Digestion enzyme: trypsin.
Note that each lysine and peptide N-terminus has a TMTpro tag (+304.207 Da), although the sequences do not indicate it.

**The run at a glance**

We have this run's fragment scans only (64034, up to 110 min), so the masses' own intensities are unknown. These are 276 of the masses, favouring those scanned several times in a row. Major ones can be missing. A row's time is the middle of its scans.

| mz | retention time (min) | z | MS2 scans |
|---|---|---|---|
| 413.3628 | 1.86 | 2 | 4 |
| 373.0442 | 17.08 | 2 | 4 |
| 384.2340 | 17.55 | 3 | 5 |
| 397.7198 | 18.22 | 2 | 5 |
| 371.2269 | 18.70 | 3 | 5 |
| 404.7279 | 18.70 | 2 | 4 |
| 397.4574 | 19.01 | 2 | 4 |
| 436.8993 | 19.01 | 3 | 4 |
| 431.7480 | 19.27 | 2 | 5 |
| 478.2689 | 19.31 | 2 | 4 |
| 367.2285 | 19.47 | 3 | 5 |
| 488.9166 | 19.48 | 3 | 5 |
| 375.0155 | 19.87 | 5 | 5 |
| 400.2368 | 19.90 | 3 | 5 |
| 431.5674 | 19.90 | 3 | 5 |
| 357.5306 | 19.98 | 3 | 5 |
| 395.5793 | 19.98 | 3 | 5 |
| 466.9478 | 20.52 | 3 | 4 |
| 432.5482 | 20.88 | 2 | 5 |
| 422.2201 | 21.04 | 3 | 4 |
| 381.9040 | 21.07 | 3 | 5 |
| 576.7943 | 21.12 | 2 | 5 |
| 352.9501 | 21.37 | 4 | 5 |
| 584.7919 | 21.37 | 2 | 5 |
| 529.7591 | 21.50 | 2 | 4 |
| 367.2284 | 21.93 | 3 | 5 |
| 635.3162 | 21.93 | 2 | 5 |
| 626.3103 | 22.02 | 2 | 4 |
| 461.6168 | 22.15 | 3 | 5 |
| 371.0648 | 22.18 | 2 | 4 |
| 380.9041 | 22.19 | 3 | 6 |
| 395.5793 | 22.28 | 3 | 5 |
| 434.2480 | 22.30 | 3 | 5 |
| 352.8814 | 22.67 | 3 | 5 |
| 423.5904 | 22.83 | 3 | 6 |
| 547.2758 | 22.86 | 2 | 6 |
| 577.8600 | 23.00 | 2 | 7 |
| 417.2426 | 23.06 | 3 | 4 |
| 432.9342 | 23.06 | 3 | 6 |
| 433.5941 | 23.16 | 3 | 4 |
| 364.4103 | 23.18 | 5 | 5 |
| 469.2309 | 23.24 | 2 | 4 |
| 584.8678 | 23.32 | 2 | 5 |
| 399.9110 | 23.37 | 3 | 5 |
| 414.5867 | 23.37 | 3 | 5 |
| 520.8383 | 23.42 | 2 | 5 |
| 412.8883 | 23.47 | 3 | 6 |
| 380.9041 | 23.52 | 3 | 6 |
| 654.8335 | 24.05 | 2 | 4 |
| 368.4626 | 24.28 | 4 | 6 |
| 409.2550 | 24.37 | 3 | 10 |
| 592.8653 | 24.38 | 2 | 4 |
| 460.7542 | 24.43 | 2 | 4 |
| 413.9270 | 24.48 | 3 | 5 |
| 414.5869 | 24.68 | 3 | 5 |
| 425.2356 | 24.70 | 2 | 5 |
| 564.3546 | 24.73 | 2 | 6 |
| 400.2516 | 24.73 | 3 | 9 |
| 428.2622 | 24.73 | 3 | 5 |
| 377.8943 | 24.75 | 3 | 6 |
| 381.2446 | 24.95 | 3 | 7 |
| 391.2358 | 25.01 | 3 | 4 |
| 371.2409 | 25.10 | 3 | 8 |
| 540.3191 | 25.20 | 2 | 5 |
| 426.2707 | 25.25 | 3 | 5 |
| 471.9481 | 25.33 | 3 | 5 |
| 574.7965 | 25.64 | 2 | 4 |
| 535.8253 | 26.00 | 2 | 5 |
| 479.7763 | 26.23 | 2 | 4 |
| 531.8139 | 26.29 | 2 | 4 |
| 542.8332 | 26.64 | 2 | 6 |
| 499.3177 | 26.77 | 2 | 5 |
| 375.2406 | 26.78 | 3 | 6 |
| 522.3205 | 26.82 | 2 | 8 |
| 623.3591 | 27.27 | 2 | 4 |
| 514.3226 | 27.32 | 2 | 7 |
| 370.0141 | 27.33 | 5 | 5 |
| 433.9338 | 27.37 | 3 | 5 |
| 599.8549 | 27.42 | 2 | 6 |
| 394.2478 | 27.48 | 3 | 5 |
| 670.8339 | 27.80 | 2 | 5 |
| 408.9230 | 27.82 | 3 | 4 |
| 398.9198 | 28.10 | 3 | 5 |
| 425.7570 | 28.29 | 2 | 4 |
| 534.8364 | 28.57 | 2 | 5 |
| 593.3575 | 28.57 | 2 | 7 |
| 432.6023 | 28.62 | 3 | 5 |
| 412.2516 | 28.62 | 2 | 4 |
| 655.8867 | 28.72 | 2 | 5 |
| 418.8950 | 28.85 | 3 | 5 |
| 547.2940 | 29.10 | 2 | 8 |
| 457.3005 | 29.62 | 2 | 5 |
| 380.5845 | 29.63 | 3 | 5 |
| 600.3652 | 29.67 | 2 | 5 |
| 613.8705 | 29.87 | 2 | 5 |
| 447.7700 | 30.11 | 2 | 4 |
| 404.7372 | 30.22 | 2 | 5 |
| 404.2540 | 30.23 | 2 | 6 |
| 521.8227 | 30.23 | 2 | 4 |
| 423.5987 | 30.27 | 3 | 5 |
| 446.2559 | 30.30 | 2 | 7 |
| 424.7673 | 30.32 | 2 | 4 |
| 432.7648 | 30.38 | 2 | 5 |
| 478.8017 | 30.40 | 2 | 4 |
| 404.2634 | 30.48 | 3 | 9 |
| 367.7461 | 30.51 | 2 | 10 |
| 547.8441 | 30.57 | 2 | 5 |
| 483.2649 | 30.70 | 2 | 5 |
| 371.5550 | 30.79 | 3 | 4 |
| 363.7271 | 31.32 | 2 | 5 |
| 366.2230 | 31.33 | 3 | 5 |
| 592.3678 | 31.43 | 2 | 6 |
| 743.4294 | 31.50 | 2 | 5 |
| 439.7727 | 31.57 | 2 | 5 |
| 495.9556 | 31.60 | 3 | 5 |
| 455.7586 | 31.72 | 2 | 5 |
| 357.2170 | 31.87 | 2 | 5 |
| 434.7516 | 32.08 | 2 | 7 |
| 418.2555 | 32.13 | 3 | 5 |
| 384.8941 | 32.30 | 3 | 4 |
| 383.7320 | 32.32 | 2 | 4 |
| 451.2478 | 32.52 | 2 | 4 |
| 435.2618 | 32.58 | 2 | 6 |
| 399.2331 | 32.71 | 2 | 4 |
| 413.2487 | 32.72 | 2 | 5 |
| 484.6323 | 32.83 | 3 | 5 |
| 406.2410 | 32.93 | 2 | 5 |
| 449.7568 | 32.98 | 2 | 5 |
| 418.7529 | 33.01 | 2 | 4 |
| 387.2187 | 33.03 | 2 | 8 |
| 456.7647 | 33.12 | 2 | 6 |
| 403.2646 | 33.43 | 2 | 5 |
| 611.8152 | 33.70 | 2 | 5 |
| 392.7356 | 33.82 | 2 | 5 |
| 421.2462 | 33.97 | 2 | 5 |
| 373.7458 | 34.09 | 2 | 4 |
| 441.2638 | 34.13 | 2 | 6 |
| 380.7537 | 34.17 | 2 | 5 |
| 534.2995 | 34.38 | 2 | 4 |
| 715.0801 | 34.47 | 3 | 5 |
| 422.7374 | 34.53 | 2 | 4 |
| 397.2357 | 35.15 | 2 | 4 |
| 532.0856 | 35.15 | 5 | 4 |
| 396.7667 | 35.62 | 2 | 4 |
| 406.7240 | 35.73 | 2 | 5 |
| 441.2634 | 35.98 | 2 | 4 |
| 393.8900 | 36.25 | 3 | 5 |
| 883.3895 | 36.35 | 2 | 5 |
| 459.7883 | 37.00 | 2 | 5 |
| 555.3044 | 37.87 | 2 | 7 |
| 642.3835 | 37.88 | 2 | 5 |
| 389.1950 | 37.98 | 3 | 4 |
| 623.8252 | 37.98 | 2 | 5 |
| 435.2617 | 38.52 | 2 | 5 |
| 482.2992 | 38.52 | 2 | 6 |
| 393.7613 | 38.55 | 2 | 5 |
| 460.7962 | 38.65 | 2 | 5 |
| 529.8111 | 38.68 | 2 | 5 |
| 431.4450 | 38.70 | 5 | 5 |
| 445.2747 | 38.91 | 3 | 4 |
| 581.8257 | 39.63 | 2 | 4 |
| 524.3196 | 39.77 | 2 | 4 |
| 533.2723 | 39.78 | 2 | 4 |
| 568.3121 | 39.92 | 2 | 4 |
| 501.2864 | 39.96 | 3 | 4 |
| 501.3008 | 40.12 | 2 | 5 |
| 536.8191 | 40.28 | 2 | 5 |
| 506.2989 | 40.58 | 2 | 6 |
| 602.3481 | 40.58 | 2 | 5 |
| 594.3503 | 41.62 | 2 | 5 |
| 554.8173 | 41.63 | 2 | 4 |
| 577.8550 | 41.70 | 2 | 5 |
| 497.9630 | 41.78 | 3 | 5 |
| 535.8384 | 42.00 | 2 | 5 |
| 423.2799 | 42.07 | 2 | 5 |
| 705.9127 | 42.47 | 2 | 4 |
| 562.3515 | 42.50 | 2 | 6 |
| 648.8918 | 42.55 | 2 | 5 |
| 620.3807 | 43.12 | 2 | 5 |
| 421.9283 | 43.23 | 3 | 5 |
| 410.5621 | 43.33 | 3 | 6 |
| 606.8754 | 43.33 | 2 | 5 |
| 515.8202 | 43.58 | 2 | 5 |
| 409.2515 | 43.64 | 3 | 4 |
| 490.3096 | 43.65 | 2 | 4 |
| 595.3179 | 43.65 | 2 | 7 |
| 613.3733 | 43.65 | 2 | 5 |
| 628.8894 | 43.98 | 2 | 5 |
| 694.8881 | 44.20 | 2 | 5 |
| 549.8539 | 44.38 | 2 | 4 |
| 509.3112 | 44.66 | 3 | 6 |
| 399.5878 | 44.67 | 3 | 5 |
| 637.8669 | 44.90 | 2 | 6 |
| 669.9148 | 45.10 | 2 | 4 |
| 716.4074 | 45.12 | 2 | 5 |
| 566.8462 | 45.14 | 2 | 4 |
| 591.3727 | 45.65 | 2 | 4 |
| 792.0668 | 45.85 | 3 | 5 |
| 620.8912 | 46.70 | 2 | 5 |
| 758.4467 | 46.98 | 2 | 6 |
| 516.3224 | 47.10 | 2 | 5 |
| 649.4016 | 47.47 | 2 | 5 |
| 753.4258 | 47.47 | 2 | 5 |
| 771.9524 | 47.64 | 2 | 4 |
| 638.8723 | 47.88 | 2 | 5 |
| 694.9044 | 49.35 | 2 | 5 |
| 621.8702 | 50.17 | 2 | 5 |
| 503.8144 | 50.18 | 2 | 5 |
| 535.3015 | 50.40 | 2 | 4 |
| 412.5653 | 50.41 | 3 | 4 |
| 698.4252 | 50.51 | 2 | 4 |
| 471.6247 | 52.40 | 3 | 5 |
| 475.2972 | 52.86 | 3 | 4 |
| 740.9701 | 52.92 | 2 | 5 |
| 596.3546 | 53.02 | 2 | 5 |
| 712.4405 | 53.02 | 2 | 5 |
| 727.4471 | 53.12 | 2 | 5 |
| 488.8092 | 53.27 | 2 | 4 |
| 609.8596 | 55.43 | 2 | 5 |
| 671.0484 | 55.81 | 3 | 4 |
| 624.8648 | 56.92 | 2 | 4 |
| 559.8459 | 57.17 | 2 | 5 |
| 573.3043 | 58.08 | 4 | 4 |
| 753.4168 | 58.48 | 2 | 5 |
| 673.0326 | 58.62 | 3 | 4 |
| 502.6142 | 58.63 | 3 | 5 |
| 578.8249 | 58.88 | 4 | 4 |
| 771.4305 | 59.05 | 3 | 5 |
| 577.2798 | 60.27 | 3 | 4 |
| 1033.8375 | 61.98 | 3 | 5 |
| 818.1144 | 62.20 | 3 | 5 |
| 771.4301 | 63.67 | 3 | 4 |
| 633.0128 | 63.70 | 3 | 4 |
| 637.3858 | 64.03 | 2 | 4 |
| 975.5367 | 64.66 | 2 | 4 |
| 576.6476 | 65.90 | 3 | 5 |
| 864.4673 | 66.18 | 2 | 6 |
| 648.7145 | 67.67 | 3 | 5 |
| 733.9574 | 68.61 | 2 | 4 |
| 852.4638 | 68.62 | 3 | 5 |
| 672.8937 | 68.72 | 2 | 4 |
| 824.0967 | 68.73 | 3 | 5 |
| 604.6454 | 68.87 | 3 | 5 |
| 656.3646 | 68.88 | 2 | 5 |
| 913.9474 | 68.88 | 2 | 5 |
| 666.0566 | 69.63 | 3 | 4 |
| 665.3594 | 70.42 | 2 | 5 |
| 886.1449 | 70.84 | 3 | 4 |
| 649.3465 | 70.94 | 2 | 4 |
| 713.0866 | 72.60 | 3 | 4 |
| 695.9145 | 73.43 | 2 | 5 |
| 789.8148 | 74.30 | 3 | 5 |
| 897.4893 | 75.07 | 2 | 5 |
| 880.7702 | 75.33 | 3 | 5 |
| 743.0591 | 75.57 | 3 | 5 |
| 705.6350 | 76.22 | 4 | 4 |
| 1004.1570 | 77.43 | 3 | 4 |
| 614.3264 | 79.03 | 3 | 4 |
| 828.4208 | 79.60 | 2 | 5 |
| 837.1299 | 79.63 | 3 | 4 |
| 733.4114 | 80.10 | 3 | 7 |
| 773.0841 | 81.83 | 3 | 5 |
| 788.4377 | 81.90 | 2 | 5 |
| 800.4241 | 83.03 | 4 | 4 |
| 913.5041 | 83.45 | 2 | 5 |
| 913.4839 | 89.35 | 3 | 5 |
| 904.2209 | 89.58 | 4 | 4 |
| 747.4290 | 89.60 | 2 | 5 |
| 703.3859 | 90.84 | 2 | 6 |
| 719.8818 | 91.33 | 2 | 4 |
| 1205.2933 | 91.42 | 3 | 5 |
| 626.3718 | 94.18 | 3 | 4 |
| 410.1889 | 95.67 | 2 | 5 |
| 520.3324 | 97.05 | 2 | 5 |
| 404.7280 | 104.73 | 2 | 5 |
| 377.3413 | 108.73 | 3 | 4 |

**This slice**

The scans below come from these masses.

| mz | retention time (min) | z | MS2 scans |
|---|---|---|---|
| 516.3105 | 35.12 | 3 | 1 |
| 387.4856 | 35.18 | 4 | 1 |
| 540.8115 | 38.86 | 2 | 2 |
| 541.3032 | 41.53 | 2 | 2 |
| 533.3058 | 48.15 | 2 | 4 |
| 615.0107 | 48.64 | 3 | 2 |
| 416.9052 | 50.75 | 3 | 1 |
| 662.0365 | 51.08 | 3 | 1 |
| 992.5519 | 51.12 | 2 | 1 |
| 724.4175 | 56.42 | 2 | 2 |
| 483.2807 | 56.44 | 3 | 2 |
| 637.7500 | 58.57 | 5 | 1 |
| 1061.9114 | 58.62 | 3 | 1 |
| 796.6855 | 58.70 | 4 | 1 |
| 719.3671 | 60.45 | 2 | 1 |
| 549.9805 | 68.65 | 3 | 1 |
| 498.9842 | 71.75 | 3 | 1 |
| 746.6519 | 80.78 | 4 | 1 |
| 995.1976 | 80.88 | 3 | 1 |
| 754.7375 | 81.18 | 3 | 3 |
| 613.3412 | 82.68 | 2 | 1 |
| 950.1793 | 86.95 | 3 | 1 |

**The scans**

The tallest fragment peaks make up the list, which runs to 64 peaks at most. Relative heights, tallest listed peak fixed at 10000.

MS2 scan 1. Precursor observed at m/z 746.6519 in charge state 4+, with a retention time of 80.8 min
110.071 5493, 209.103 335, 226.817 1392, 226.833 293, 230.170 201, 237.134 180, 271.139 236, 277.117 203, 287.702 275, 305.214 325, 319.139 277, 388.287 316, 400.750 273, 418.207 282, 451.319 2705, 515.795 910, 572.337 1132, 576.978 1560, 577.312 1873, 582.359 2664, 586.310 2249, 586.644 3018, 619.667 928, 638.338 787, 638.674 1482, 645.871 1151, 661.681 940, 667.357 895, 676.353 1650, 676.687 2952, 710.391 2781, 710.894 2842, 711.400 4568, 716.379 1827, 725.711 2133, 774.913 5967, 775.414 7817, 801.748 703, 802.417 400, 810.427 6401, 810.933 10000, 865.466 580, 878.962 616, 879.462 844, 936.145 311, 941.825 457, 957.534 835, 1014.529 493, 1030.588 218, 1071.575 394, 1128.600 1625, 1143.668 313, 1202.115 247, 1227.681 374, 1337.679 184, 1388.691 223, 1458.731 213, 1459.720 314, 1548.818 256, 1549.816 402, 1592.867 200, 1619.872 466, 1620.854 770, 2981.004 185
Likeliest peptide: LRPETEIFEEAHVGNFVEMK
Posterior probability: 0.99
Assigned peaks: y1 +K (451.319); y2 +M (582.359); y3 +E (711.400); y5 +FV (957.534); y6 +N (1071.575); y7 +G (1128.600); b2++ +LR (287.702); b4++ +PE (400.750); b6 +TE (1030.588); b6++ (515.795); b7 +I (1143.668); b7++ (572.337); b8++ +F (645.871); b9++ +E (710.391); b10 +E (1548.818); b10++ (774.913); b11++ +A (810.427); b12++ +H (878.962); b12+++ (586.310); b14+++ +VG (638.338); b15+++ +N (676.353); internal-AH (209.103); internal-HV (237.134); internal-VGN (271.139); internal-FE (277.117); internal-GNF (319.139); internal-VGNF (418.207); imm H (110.071); cleaved tag (305.214); b12+++ 13C (586.644); b14+++ 13C (638.674); b15+++ 13C (676.687); b9++ 13C (710.894); b10++ 13C (775.414); b11++ 13C (810.933); b12++ 13C (879.462); b10 13C (1549.816)

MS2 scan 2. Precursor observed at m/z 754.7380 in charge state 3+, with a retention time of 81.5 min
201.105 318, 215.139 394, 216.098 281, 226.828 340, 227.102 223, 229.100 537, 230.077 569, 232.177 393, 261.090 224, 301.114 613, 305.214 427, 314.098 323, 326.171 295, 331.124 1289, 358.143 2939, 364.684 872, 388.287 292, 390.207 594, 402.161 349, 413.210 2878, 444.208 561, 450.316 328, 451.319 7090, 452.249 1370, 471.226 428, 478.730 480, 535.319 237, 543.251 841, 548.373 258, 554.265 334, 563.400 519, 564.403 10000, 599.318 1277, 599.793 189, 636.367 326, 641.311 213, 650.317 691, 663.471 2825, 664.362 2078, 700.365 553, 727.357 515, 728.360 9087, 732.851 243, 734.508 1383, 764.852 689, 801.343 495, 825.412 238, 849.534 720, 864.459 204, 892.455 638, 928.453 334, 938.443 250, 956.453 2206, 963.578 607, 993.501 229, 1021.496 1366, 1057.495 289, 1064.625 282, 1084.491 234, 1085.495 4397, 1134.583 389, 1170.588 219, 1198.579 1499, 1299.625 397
Likeliest peptide: M[Oxidation]FEPMELTNDAVIK
Posterior probability: 0.99
Assigned peaks: y1 +K (451.319); y2 +I (564.403); y3 +V (663.471); y4 +A (734.508); y5 +D (849.534); y6 +N (963.578); y7 +T (1064.625); b1 +M[Oxidation] (452.249); b2 +F (599.318); b3 +E (728.360); b4 +P (825.412); b5 +M (956.453); b6 +E (1085.495); b7 +L (1198.579); b8 +T (1299.625); b2-CH4SO (535.319); b3-CH4SO (664.362); b5-CH4SO (892.455); b5-H2O (938.443); b6-CH4SO (1021.496); b7-CH4SO (1134.583); a3 (700.365); a5 (928.453); a6 (1057.495); a7 (1170.588); internal-PM-CO (201.105); internal-LT (215.139); internal-TN (216.098); internal-EP (227.102); internal-PM (229.100); internal-ND (230.077); internal-ME (261.090); internal-NDA (301.114); internal-TND (331.124); internal-EPM (358.143); internal-TNDA (402.161); internal-LTND (444.208); internal-PMEL (471.226); cleaved tag (305.214)

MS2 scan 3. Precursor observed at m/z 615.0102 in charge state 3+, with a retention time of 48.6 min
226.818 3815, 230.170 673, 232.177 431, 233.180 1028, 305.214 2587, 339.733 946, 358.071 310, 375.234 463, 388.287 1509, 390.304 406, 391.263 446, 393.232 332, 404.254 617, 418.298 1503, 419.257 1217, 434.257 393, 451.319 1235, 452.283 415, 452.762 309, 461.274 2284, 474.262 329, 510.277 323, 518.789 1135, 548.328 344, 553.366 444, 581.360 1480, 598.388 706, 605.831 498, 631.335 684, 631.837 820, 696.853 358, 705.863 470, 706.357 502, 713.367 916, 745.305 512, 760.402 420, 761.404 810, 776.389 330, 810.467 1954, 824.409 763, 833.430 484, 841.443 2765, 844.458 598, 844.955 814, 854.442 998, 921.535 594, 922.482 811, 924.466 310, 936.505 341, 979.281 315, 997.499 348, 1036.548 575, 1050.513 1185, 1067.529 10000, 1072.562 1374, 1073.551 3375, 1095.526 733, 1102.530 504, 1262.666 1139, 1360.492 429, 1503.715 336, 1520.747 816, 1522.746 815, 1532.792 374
Likeliest peptide: LYPEN[Deamidated]NEARK
Posterior probability: 0.99
Assigned peaks: y1 +K (451.319); y3++ +AR (339.733); y4++ +E (404.254); y5 +N (921.535); y5++ (461.274); y6++ +N[Deamidated] (518.789); y8 +PE (1262.666); y8++ (631.837); y9++ +Y (713.367); b1 +L (418.298); b2 +Y (581.360); b5 +PEN[Deamidated] (922.482); b9++ (696.853); y5-NH3++ (452.762); y6-NH3++ (510.277); a1 (390.304); a2 (553.366); cleaved tag (305.214)

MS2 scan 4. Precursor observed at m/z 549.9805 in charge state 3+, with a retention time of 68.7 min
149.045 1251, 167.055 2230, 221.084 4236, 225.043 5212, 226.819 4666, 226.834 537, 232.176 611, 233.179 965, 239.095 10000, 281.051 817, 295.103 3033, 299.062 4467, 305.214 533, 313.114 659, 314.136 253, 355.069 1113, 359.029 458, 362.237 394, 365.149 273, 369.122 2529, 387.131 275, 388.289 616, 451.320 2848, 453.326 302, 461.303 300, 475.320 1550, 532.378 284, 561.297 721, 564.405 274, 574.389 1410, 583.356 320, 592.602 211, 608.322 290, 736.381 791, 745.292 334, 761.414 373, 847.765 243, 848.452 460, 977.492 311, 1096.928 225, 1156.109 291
Likeliest peptide: GLVPESSISELGR
Posterior probability: 0.90
Assigned peaks: y5 (561.297); y7 +SI (761.414); y8 +S (848.452); y9 +E (977.492); b1 +G (362.237); b2 +L (475.320); b3 +V (574.389); cleaved tag (305.214)

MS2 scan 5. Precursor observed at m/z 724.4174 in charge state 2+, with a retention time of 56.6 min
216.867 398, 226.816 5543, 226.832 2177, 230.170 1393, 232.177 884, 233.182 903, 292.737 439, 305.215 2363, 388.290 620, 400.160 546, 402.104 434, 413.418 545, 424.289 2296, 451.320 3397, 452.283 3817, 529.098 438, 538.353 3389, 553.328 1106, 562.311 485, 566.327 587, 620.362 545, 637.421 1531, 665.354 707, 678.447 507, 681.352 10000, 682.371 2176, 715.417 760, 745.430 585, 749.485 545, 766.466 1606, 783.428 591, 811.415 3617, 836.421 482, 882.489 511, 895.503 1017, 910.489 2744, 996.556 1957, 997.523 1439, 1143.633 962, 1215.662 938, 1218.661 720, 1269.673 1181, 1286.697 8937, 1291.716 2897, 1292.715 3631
Likeliest peptide: FTEEVSK
Posterior probability: 0.99
Assigned peaks: y1 +K (451.320); y2 +S (538.353); y3 +V (637.421); y4 +E (766.466); y5 +E (895.503); y6 +T (996.556); b1 +F (452.283); b2 +T (553.328); b3 +E (682.371); b4 +E (811.415); b5 +V (910.489); b6 +S (997.523); a1 (424.289); a5 (882.489); prec-H2O++ (715.417); cleaved tag (305.215)

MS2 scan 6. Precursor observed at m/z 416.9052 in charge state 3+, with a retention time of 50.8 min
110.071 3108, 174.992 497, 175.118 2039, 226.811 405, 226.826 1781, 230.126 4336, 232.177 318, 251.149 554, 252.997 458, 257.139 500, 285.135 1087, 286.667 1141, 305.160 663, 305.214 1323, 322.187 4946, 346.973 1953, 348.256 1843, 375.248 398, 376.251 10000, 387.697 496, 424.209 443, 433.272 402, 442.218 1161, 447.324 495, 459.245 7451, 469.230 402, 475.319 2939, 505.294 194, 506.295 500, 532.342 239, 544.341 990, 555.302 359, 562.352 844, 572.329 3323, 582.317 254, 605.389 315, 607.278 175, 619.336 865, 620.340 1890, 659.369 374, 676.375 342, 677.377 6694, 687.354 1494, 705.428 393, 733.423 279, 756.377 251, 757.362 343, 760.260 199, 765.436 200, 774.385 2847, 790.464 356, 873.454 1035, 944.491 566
Likeliest peptide: AVSDIHFR
Posterior probability: 0.99
Assigned peaks: y1 +R (175.118); y2 +F (322.187); y3 +H (459.245); y3++ (230.126); y4 +I (572.329); y4++ (286.667); y5 +D (687.354); y6 +S (774.385); y6++ (387.697); y7 +V (873.454); b1 +A (376.251); b2 +V (475.319); b3 +S (562.352); b4 +D (677.377); b5 +I (790.464); y2-NH3 (305.160); y3-NH3 (442.218); y4-NH3 (555.302); y6-H2O (756.377); y6-NH3 (757.362); b3-H2O (544.341); b4-H2O (659.369); a1 (348.256); a2 (447.324); internal-IH (251.149); internal-HF-CO (257.139); internal-HF (285.135); imm H (110.071); cleaved tag (305.214)

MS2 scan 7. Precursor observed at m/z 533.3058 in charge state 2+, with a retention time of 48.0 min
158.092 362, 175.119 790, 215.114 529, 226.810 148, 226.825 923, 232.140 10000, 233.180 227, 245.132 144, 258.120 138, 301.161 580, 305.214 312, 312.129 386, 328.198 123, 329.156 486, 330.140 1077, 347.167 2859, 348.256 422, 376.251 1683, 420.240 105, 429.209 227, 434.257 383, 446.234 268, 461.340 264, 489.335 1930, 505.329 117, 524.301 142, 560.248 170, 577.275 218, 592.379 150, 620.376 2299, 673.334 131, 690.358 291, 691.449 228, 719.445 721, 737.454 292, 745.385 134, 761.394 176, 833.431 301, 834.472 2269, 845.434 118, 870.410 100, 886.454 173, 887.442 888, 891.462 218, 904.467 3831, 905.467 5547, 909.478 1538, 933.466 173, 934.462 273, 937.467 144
Likeliest peptide: AIMVN[Deamidated]GR
Posterior probability: 0.99
Assigned peaks: y1 +R (175.119); y2 +G (232.140); y3 +N[Deamidated] (347.167); y4 +V (446.234); y5 +M (577.275); y6 +I (690.358); b1 +A (376.251); b2 +I (489.335); b3 +M (620.376); b4 +V (719.445); b5 +N[Deamidated] (834.472); y1-NH3 (158.092); y2-NH3 (215.114); y3-H2O (329.156); y3-NH3 (330.140); y4-NH3 (429.209); y5-NH3 (560.248); y6-NH3 (673.334); a1 (348.256); a2 (461.340); a3 (592.379); a4 (691.449); prec-H2O++ (524.301); internal-IM (245.132); cleaved tag (305.214)

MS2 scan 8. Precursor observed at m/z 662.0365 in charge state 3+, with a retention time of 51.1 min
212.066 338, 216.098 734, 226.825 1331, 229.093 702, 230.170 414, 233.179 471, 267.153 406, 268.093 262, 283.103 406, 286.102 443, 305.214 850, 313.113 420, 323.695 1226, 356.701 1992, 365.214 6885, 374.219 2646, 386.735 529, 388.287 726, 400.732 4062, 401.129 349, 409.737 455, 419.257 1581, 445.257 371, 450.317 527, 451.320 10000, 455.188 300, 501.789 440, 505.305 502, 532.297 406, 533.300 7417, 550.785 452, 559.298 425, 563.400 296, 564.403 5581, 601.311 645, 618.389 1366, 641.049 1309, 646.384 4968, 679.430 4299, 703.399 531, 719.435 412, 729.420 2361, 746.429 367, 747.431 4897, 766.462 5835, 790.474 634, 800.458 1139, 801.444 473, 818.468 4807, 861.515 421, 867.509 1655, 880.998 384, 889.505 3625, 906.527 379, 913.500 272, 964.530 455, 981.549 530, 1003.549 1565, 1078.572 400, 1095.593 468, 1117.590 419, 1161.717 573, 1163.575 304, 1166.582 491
Likeliest peptide: NNLTAANNTSDLK
Posterior probability: 0.99
Assigned peaks: y1 +K (451.320); y2 +L (564.403); y3 +D (679.430); y4 +S (766.462); y5 +T (867.509); y6 +N (981.549); y7 +N (1095.593); b1 +N (419.257); b2 +N (533.300); b3 +L (646.384); b4 +T (747.431); b5 +A (818.468); b6 +A (889.505); b7 +N (1003.549); b8 +N (1117.590); y6-NH3 (964.530); y7-NH3 (1078.572); b4-H2O (729.420); b5-H2O (800.458); b5-NH3 (801.444); a2 (505.305); a3 (618.389); a4 (719.435); a5 (790.474); a6 (861.515); internal-NT (216.098); internal-NN (229.093); cleaved tag (305.214)

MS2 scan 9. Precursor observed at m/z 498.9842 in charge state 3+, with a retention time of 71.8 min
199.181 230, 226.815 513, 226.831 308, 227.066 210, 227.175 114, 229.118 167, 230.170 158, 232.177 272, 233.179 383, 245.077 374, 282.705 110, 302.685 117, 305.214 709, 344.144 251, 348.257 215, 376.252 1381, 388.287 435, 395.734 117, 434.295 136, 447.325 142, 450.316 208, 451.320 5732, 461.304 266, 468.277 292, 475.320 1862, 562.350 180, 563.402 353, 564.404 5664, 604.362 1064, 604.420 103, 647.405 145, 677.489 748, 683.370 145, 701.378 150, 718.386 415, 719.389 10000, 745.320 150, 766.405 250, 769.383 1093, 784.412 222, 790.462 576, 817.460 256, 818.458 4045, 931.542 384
Likeliest peptide: AVQ[Deamidated]DVILK
Posterior probability: 0.99
Assigned peaks: y1 +K (451.320); y2 +L (564.404); y2++ (282.705); y3 +I (677.489); b1 +A (376.252); b2 +V (475.320); b3 +Q[Deamidated] (604.362); b4 +D (719.389); b5 +V (818.458); b6 +I (931.542); y1-NH3 (434.295); b4-H2O (701.378); a1 (348.257); a2 (447.325); a5 (790.462); internal-IL-CO (199.181); internal-IL (227.175); internal-VQ[Deamidated] (229.118); internal-Q[Deamidated]D (245.077); internal-VQ[Deamidated]D (344.144); cleaved tag (305.214)

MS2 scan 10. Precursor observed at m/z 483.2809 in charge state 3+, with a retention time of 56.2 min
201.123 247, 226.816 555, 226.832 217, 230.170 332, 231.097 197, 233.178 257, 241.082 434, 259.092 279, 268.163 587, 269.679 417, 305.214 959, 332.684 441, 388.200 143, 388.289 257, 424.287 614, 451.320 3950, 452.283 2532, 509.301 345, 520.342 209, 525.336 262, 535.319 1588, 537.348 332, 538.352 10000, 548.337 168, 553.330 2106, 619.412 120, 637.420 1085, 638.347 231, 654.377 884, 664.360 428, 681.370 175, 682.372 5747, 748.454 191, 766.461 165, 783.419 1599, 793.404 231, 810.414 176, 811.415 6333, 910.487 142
Same neutral mass as scan 5, in a different charge state and at about the same time. Shared peaks include scan 5's b2, b3, b4, b5, y1, y2, y3 and y4.
Likeliest peptide: FTEEVSK
Posterior probability: 0.99
Assigned peaks: y1 +K (451.320); y2 +S (538.352); y2++ (269.679); y3 +V (637.420); y4 +E (766.461); b1 +F (452.283); b2 +T (553.330); b3 +E (682.372); b4 +E (811.415); b5 +V (910.487); y2-H2O (520.342); y3-H2O (619.412); y4-H2O (748.454); b2-H2O (535.319); b3-H2O (664.360); b4-H2O (793.404); a1 (424.287); a2 (525.336); a3 (654.377); a4 (783.419); internal-TE (231.097); internal-EE-H2O (241.082); internal-EE (259.092); cleaved tag (305.214)

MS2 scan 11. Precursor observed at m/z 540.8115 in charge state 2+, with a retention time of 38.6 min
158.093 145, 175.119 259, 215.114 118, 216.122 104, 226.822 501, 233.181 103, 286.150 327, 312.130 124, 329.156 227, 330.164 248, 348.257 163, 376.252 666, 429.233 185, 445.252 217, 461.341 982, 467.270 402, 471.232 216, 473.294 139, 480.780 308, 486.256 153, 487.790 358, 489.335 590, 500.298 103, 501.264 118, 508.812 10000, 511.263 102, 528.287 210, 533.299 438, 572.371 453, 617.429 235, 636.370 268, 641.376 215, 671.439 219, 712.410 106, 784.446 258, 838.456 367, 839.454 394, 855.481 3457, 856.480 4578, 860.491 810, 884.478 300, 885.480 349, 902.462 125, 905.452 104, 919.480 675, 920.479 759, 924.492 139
Compared with scan 7, this peptide measures about 15.01 Da heavier. Recurring here: scan 7's b1, b2 and y1.
Likeliest peptide: AIM[Oxidation]VNGR
Posterior probability: 0.90
Assigned peaks: y1 +R (175.119); y4 +VNG (445.252); b1 +A (376.252); b2 +I (489.335); b3 +M[Oxidation] (636.370); y1-NH3 (158.093); y2-NH3 (215.114); y3-NH3 (329.156); y5-CH4SO (528.287); y6-CH4SO (641.376); b3-CH4SO (572.371); b4-CH4SO (671.439); a1 (348.257); a2 (461.341); prec-CH4SO++ (508.812)

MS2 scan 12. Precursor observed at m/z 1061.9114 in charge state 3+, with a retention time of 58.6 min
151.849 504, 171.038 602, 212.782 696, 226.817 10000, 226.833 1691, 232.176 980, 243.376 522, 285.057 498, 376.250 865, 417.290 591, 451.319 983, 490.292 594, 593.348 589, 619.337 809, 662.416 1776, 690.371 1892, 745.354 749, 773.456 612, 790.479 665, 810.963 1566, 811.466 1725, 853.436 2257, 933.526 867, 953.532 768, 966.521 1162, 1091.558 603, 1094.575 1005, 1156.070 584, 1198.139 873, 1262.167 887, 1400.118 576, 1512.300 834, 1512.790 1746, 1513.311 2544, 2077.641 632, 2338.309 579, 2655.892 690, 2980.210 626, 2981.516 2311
Likeliest peptide: ANEAYLQGQLGNPKGEDQPNK
Posterior probability: 0.99
Assigned peaks: y1 +K (451.319); y3 +PN (662.416); y4 +Q (790.479); y7 +GED (1091.558); y9++ +PK (810.963); b1 +A (376.250); b2 +N (490.292); b3 +E (619.337); b4 +A (690.371); b5 +Y (853.436); b6 +L (966.521); b7 +Q (1094.575); y4-NH3 (773.456); y9++ 13C (811.466)

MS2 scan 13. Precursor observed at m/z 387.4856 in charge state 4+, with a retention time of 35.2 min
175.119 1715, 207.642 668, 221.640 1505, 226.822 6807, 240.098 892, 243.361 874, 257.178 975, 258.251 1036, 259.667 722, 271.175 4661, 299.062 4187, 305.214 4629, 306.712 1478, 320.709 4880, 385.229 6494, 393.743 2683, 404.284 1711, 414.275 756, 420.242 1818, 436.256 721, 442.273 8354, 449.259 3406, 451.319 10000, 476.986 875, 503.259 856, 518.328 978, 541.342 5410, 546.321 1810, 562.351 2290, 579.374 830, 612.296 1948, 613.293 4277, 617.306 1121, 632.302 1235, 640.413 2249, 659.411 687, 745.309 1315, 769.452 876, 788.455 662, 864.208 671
Likeliest peptide: HVVEQAQK
Posterior probability: 0.99
Assigned peaks: y1 +K (451.319); y2 +Q (579.374); b1 +H (442.273); b1++ (221.640); b2 +V (541.342); b2++ (271.175); b3 +V (640.413); b3++ (320.709); b4 +E (769.452); b4++ (385.229); b5++ +Q (449.259); y2-NH3 (562.351); a1 (414.275); cleaved tag (305.214)

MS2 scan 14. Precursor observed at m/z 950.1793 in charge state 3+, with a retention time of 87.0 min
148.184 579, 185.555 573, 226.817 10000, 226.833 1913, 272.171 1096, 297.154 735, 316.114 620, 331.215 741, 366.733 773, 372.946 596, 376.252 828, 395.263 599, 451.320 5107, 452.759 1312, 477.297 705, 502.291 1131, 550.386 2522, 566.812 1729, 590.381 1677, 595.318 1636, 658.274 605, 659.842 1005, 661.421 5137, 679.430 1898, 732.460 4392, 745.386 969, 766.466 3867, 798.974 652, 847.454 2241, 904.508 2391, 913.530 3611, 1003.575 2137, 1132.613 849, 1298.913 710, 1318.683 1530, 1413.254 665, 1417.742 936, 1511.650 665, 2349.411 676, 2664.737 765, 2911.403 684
Likeliest peptide: ATLAAN[Deamidated]GVEGEVFASNVFSEVK
Posterior probability: 0.95
Assigned peaks: y1 +K (451.320); y2 +V (550.386); y3 +E (679.430); y4 +S (766.466); y5 +F (913.530); b1 +A (376.252); b2 +T (477.297); b3 +L (590.381); b4 +A (661.421); b5 +A (732.460); b7 +N[Deamidated]G (904.508); b8 +V (1003.575); b9 +E (1132.613); b11 +GE (1318.683); b12 +V (1417.742); y3-H2O++ (331.215); internal-EGE (316.114)

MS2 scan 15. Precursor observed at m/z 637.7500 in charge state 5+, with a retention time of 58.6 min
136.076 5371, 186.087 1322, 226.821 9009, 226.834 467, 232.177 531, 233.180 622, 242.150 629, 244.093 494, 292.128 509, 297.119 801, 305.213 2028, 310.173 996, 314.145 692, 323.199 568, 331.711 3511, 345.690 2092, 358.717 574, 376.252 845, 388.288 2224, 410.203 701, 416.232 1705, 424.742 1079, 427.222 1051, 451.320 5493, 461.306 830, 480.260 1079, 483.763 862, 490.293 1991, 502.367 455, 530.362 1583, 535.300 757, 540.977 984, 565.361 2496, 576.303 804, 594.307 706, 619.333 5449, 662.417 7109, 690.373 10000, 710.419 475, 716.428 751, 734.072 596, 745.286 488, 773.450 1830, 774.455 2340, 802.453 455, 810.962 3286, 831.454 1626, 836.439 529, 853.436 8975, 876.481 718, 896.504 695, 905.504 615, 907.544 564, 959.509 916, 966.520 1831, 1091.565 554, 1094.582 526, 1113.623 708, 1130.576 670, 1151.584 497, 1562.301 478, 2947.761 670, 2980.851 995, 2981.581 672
Likeliest peptide: ANEAYLQGQLGNPKGEDQPNK selected as M+1
Posterior probability: 0.99
Assigned peaks: y1 +K (451.320); y2 +N (565.361); y3 +P (662.417); y3++ (331.711); y5 +DQ (905.504); y7 +GE (1091.565); y9++ +PK (810.962); y9+++ (540.977); y11++ +GN (896.504); b1 +A (376.252); b2 +N (490.293); b3 +E (619.333); b4 +A (690.373); b5 +Y (853.436); b6 +L (966.520); b7 +Q (1094.582); y3-NH3++ (323.199); y4-NH3 (773.450); y9-NH3++ (802.453); internal-QG (186.087); internal-LQ (242.150); internal-NE (244.093); internal-QGQ (314.145); internal-PK-CO (502.367); internal-PK (530.362); internal-PKGE (716.428); internal-PKGED (831.454); internal-PKGEDQ (959.509); imm Y (136.076); cleaved tag (305.213); y4-NH3 13C (774.455)

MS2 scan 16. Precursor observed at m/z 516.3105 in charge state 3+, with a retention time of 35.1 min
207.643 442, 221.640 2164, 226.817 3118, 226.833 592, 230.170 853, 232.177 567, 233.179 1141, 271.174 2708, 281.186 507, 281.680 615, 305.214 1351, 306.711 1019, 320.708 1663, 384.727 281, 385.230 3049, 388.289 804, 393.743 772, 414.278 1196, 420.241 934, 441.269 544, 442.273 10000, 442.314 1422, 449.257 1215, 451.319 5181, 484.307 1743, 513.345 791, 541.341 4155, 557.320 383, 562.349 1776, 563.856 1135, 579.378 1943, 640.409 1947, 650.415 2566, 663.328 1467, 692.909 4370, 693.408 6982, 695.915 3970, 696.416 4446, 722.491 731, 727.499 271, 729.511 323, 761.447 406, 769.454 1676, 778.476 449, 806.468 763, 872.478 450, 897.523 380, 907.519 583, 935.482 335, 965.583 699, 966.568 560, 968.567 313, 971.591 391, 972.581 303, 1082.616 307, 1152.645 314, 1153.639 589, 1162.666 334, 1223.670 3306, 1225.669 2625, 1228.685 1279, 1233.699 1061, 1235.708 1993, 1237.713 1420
Same neutral mass as scan 13, at another charge and at about the same time. Recurring here: scan 13's b2++, b3, b3++, b4, b4++, b5++, y1 and y2.
Likeliest peptide: HVVEQAQK
Posterior probability: 0.99
Assigned peaks: y1 +K (451.319); y2 +Q (579.378); y3 +A (650.415); y4 +Q (778.476); y5 +E (907.519); b1 +H (442.273); b1++ (221.640); b2 +V (541.341); b2++ (271.174); b3 +V (640.409); b3++ (320.708); b4 +E (769.454); b4++ (385.230); b5++ +Q (449.257); y2-NH3 (562.349); y2-NH3++ (281.680); y4-NH3 (761.447); a1 (414.278); a2 (513.345); cleaved tag (305.214)

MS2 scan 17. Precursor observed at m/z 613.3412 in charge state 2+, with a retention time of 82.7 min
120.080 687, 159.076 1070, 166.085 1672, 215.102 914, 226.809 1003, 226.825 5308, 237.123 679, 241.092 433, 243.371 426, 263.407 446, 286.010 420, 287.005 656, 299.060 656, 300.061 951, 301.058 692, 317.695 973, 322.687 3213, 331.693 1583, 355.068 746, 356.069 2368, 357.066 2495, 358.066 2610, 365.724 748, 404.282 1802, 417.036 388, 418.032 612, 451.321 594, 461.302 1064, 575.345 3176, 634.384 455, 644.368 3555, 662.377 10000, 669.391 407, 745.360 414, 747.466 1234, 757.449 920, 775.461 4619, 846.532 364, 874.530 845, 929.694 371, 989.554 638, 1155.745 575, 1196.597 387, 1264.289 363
Likeliest peptide: VGNSLVDAF
Posterior probability: 0.99
Assigned peaks: y1 +F (166.085); y2 +A (237.123); b1 +V (404.282); b2 +G (461.302); b3 +N (575.345); b4 +S (662.377); b5 +L (775.461); b6 +V (874.530); b7 +D (989.554); b4-H2O (644.368); b5-H2O (757.449); a4 (634.384); a5 (747.466); a6 (846.532); internal-VD (215.102); imm F (120.080)

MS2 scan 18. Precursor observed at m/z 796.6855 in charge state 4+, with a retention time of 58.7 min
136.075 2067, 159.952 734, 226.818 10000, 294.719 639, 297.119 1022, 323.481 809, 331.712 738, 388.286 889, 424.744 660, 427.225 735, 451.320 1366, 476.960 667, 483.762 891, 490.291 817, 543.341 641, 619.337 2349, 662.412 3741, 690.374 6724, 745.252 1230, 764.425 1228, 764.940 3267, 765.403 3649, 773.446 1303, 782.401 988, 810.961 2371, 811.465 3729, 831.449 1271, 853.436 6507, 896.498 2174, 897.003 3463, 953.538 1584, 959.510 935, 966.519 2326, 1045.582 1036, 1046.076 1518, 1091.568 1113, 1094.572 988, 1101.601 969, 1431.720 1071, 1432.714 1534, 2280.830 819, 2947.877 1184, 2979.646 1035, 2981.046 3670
Same neutral mass as scan 12, at another charge and at about the same time. Shared peaks include that scan's b4, b5, b6, b7, y1, y3, y7 and y9++.
Likeliest peptide: ANEAYLQGQLGNPKGEDQPNK
Posterior probability: 0.99
Assigned peaks: y1 +K (451.320); y3 +PN (662.412); y3++ (331.712); y7 (1091.568); y9++ +PK (810.961); y11++ +GN (896.498); y14++ +GQL (1045.582); b2 +AN (490.291); b3 +E (619.337); b4 +A (690.374); b5 +Y (853.436); b6 +L (966.519); b7 +Q (1094.572); y4-NH3 (773.446); b11-NH3 (1432.714); internal-PKGED (831.449); internal-PKGEDQ (959.510); imm Y (136.075); y9++ 13C (811.465); y11++ 13C (897.003); y14++ 13C (1046.076)

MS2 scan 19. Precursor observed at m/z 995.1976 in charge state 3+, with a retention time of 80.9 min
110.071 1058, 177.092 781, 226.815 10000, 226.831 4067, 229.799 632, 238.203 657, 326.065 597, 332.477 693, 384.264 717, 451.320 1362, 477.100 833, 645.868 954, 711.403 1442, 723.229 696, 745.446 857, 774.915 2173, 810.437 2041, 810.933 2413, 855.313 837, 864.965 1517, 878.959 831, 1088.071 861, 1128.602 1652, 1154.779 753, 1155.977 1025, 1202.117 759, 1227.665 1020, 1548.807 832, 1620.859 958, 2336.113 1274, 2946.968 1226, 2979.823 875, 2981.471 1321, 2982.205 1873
The same neutral mass as scan 1, in a different charge state and at about the same time. Shared peaks include that scan's b8++, b10, b10++, b11++, b12++, y1, y3 and y7.
Likeliest peptide: LRPETEIFEEAHVGNFVEMK
Posterior probability: 0.90
Assigned peaks: y1 +K (451.320); y3 +EM (711.403); y7 (1128.602); y8 +V (1227.665); b8++ (645.868); b10 +EE (1548.807); b10++ (774.915); b11++ +A (810.437); b12++ +H (878.959); imm H (110.071); b11++ 13C (810.933)

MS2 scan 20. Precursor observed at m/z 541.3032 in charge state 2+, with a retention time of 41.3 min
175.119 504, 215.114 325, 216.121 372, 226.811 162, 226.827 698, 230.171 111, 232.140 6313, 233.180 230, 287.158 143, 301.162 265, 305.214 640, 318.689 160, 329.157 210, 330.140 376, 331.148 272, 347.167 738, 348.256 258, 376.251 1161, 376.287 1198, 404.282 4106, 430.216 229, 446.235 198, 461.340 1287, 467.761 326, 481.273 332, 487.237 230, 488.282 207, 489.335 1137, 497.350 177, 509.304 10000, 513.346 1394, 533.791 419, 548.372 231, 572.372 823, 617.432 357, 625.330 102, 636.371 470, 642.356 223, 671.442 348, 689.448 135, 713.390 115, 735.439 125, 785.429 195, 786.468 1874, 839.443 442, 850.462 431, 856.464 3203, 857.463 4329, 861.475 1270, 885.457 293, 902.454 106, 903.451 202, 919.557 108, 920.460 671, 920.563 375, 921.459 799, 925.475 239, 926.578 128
Relative to scan 11, this peptide measures about 0.98 Da heavier. The peaks in common include scan 11's b1, b2, b3 and y1. Shifted by that mass: that scan's y4 to 446.235.
Likeliest peptide: AIM[Oxidation]VN[Deamidated]GR
Posterior probability: 0.99
Assigned peaks: y1 +R (175.119); y2 +G (232.140); y3 +N[Deamidated] (347.167); y4 +V (446.235); b1 +A (376.251); b2 +I (489.335); b3 +M[Oxidation] (636.371); b4 +V (735.439); b5 +N[Deamidated] (850.462); y2-NH3 (215.114); y3-H2O (329.157); y3-NH3 (330.140); y6-CH4SO (642.356); b3-CH4SO (572.372); b4-CH4SO (671.442); b5-CH4SO (786.468); a1 (348.256); a2 (461.340); prec-CH4SO++ (509.304); cleaved tag (305.214)

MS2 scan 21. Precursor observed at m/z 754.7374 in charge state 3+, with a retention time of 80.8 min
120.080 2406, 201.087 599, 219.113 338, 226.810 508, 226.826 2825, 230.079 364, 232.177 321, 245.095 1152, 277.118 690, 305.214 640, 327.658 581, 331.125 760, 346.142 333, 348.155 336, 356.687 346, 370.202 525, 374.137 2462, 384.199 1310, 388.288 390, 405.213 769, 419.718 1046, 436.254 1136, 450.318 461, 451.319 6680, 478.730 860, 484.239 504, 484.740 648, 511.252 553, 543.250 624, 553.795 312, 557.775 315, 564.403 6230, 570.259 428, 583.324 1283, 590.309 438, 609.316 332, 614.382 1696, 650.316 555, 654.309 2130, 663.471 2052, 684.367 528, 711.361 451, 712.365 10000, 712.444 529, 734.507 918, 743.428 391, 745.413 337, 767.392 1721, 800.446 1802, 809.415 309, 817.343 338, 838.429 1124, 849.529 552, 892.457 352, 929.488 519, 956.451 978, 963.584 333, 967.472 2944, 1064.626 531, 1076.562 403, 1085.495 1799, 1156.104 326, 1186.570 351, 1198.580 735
Same precursor as scan 2. A modification may sit on another residue here, which would move the fragments between the two sites. The peaks in common include that scan's b7, y1, y2, y3, y4, y5, y6 and y7.
Likeliest peptide: MFEPM[Oxidation]ELTNDAVIK
Posterior probability: 0.99
Assigned peaks: y1 +K (451.319); y2 +I (564.403); y3 +V (663.471); y4 +A (734.507); y5 +D (849.529); y6 +N (963.584); y7 +T (1064.626); b1 +M (436.254); b2 +F (583.324); b3 +E (712.365); b4 +P (809.415); b5 +M[Oxidation] (956.451); b6 +E (1085.495); b7 +L (1198.580); b5-CH4SO (892.457); a3 (684.367); internal-ND (230.079); internal-PM[Oxidation] (245.095); internal-FE (277.118); internal-TND (331.125); internal-EPM[Oxidation] (374.137); imm F (120.080); cleaved tag (305.214)
Probably mixed in: SM[Oxidation]DLAEFAFEGEYK (3+, m/z 754.38): y2 (614.382); b3 (654.309); y3 (743.428); b4 (767.392); y4 (800.446); b5 (838.429); y5 (929.488); b6 (967.472); y6 (1076.562)

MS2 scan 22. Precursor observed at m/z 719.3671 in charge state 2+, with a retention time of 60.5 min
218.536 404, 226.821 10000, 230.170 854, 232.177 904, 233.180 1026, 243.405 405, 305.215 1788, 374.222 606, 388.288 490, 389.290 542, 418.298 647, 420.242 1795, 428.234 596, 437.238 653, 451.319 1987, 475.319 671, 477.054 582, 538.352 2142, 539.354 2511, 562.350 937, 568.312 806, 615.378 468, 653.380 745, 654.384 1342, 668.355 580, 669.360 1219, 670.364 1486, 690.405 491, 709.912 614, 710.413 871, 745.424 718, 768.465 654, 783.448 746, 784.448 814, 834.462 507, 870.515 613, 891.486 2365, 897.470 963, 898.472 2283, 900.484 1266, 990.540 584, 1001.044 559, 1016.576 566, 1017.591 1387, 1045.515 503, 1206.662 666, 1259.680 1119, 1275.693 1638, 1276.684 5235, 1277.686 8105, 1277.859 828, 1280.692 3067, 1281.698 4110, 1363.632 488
Likeliest peptide: unidentified

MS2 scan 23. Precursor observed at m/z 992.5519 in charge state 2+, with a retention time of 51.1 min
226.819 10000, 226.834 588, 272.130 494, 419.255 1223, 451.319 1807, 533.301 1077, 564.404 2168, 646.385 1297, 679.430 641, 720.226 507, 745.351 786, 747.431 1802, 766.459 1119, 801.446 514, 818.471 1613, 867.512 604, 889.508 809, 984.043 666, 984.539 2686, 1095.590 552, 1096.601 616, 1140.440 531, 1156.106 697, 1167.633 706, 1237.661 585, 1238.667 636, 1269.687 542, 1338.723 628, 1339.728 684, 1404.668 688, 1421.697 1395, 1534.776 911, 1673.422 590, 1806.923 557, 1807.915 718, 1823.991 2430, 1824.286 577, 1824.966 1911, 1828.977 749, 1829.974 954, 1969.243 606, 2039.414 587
The same neutral mass as scan 8, at another charge and at about the same time. Recurring here: scan 8's b5, b6, y1, y2, y3, y4, y5 and y7.
Likeliest peptide: NNLTAANNTSDLK
Posterior probability: 0.99
Assigned peaks: y1 +K (451.319); y2 +L (564.404); y3 +D (679.430); y4 +S (766.459); y5 +T (867.512); y7 +NN (1095.590); y9 +AA (1237.661); y10 +T (1338.723); b1 +N (419.255); b2 +N (533.301); b3 +L (646.385); b4 +T (747.431); b5 +A (818.471); b6 +A (889.508); b5-NH3 (801.446); prec-NH3++ (984.043); y7 13C (1096.601); y9 13C (1238.667); y10 13C (1339.728)

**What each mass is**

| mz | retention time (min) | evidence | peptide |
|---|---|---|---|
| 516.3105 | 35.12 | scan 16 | HVVEQAQK |
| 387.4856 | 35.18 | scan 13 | HVVEQAQK |
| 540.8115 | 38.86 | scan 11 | AIM[Oxidation]VNGR |
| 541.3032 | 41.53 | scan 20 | AIM[Oxidation]VN[Deamidated]GR |
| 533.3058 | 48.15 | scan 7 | AIMVN[Deamidated]GR |
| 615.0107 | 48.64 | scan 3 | LYPEN[Deamidated]NEARK |
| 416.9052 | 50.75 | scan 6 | AVSDIHFR |
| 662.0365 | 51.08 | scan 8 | NNLTAANNTSDLK |
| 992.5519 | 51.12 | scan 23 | NNLTAANNTSDLK |
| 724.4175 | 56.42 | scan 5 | FTEEVSK |
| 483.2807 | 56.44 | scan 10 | FTEEVSK |
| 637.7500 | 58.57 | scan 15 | ANEAYLQGQLGNPKGEDQPNK selected as M+1 |
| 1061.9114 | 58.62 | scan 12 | ANEAYLQGQLGNPKGEDQPNK |
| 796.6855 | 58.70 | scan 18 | ANEAYLQGQLGNPKGEDQPNK |
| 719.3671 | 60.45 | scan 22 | unlabelled |
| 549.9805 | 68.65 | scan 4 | GLVPESSISELGR |
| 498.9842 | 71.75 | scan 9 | AVQ[Deamidated]DVILK |
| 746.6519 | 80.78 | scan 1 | LRPETEIFEEAHVGNFVEMK |
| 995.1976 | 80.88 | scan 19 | LRPETEIFEEAHVGNFVEMK |
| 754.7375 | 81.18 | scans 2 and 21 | M[Oxidation]FEPMELTNDAVIK |
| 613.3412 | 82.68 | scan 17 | VGNSLVDAF |
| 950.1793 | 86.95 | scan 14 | ATLAAN[Deamidated]GVEGEVFASNVFSEVK |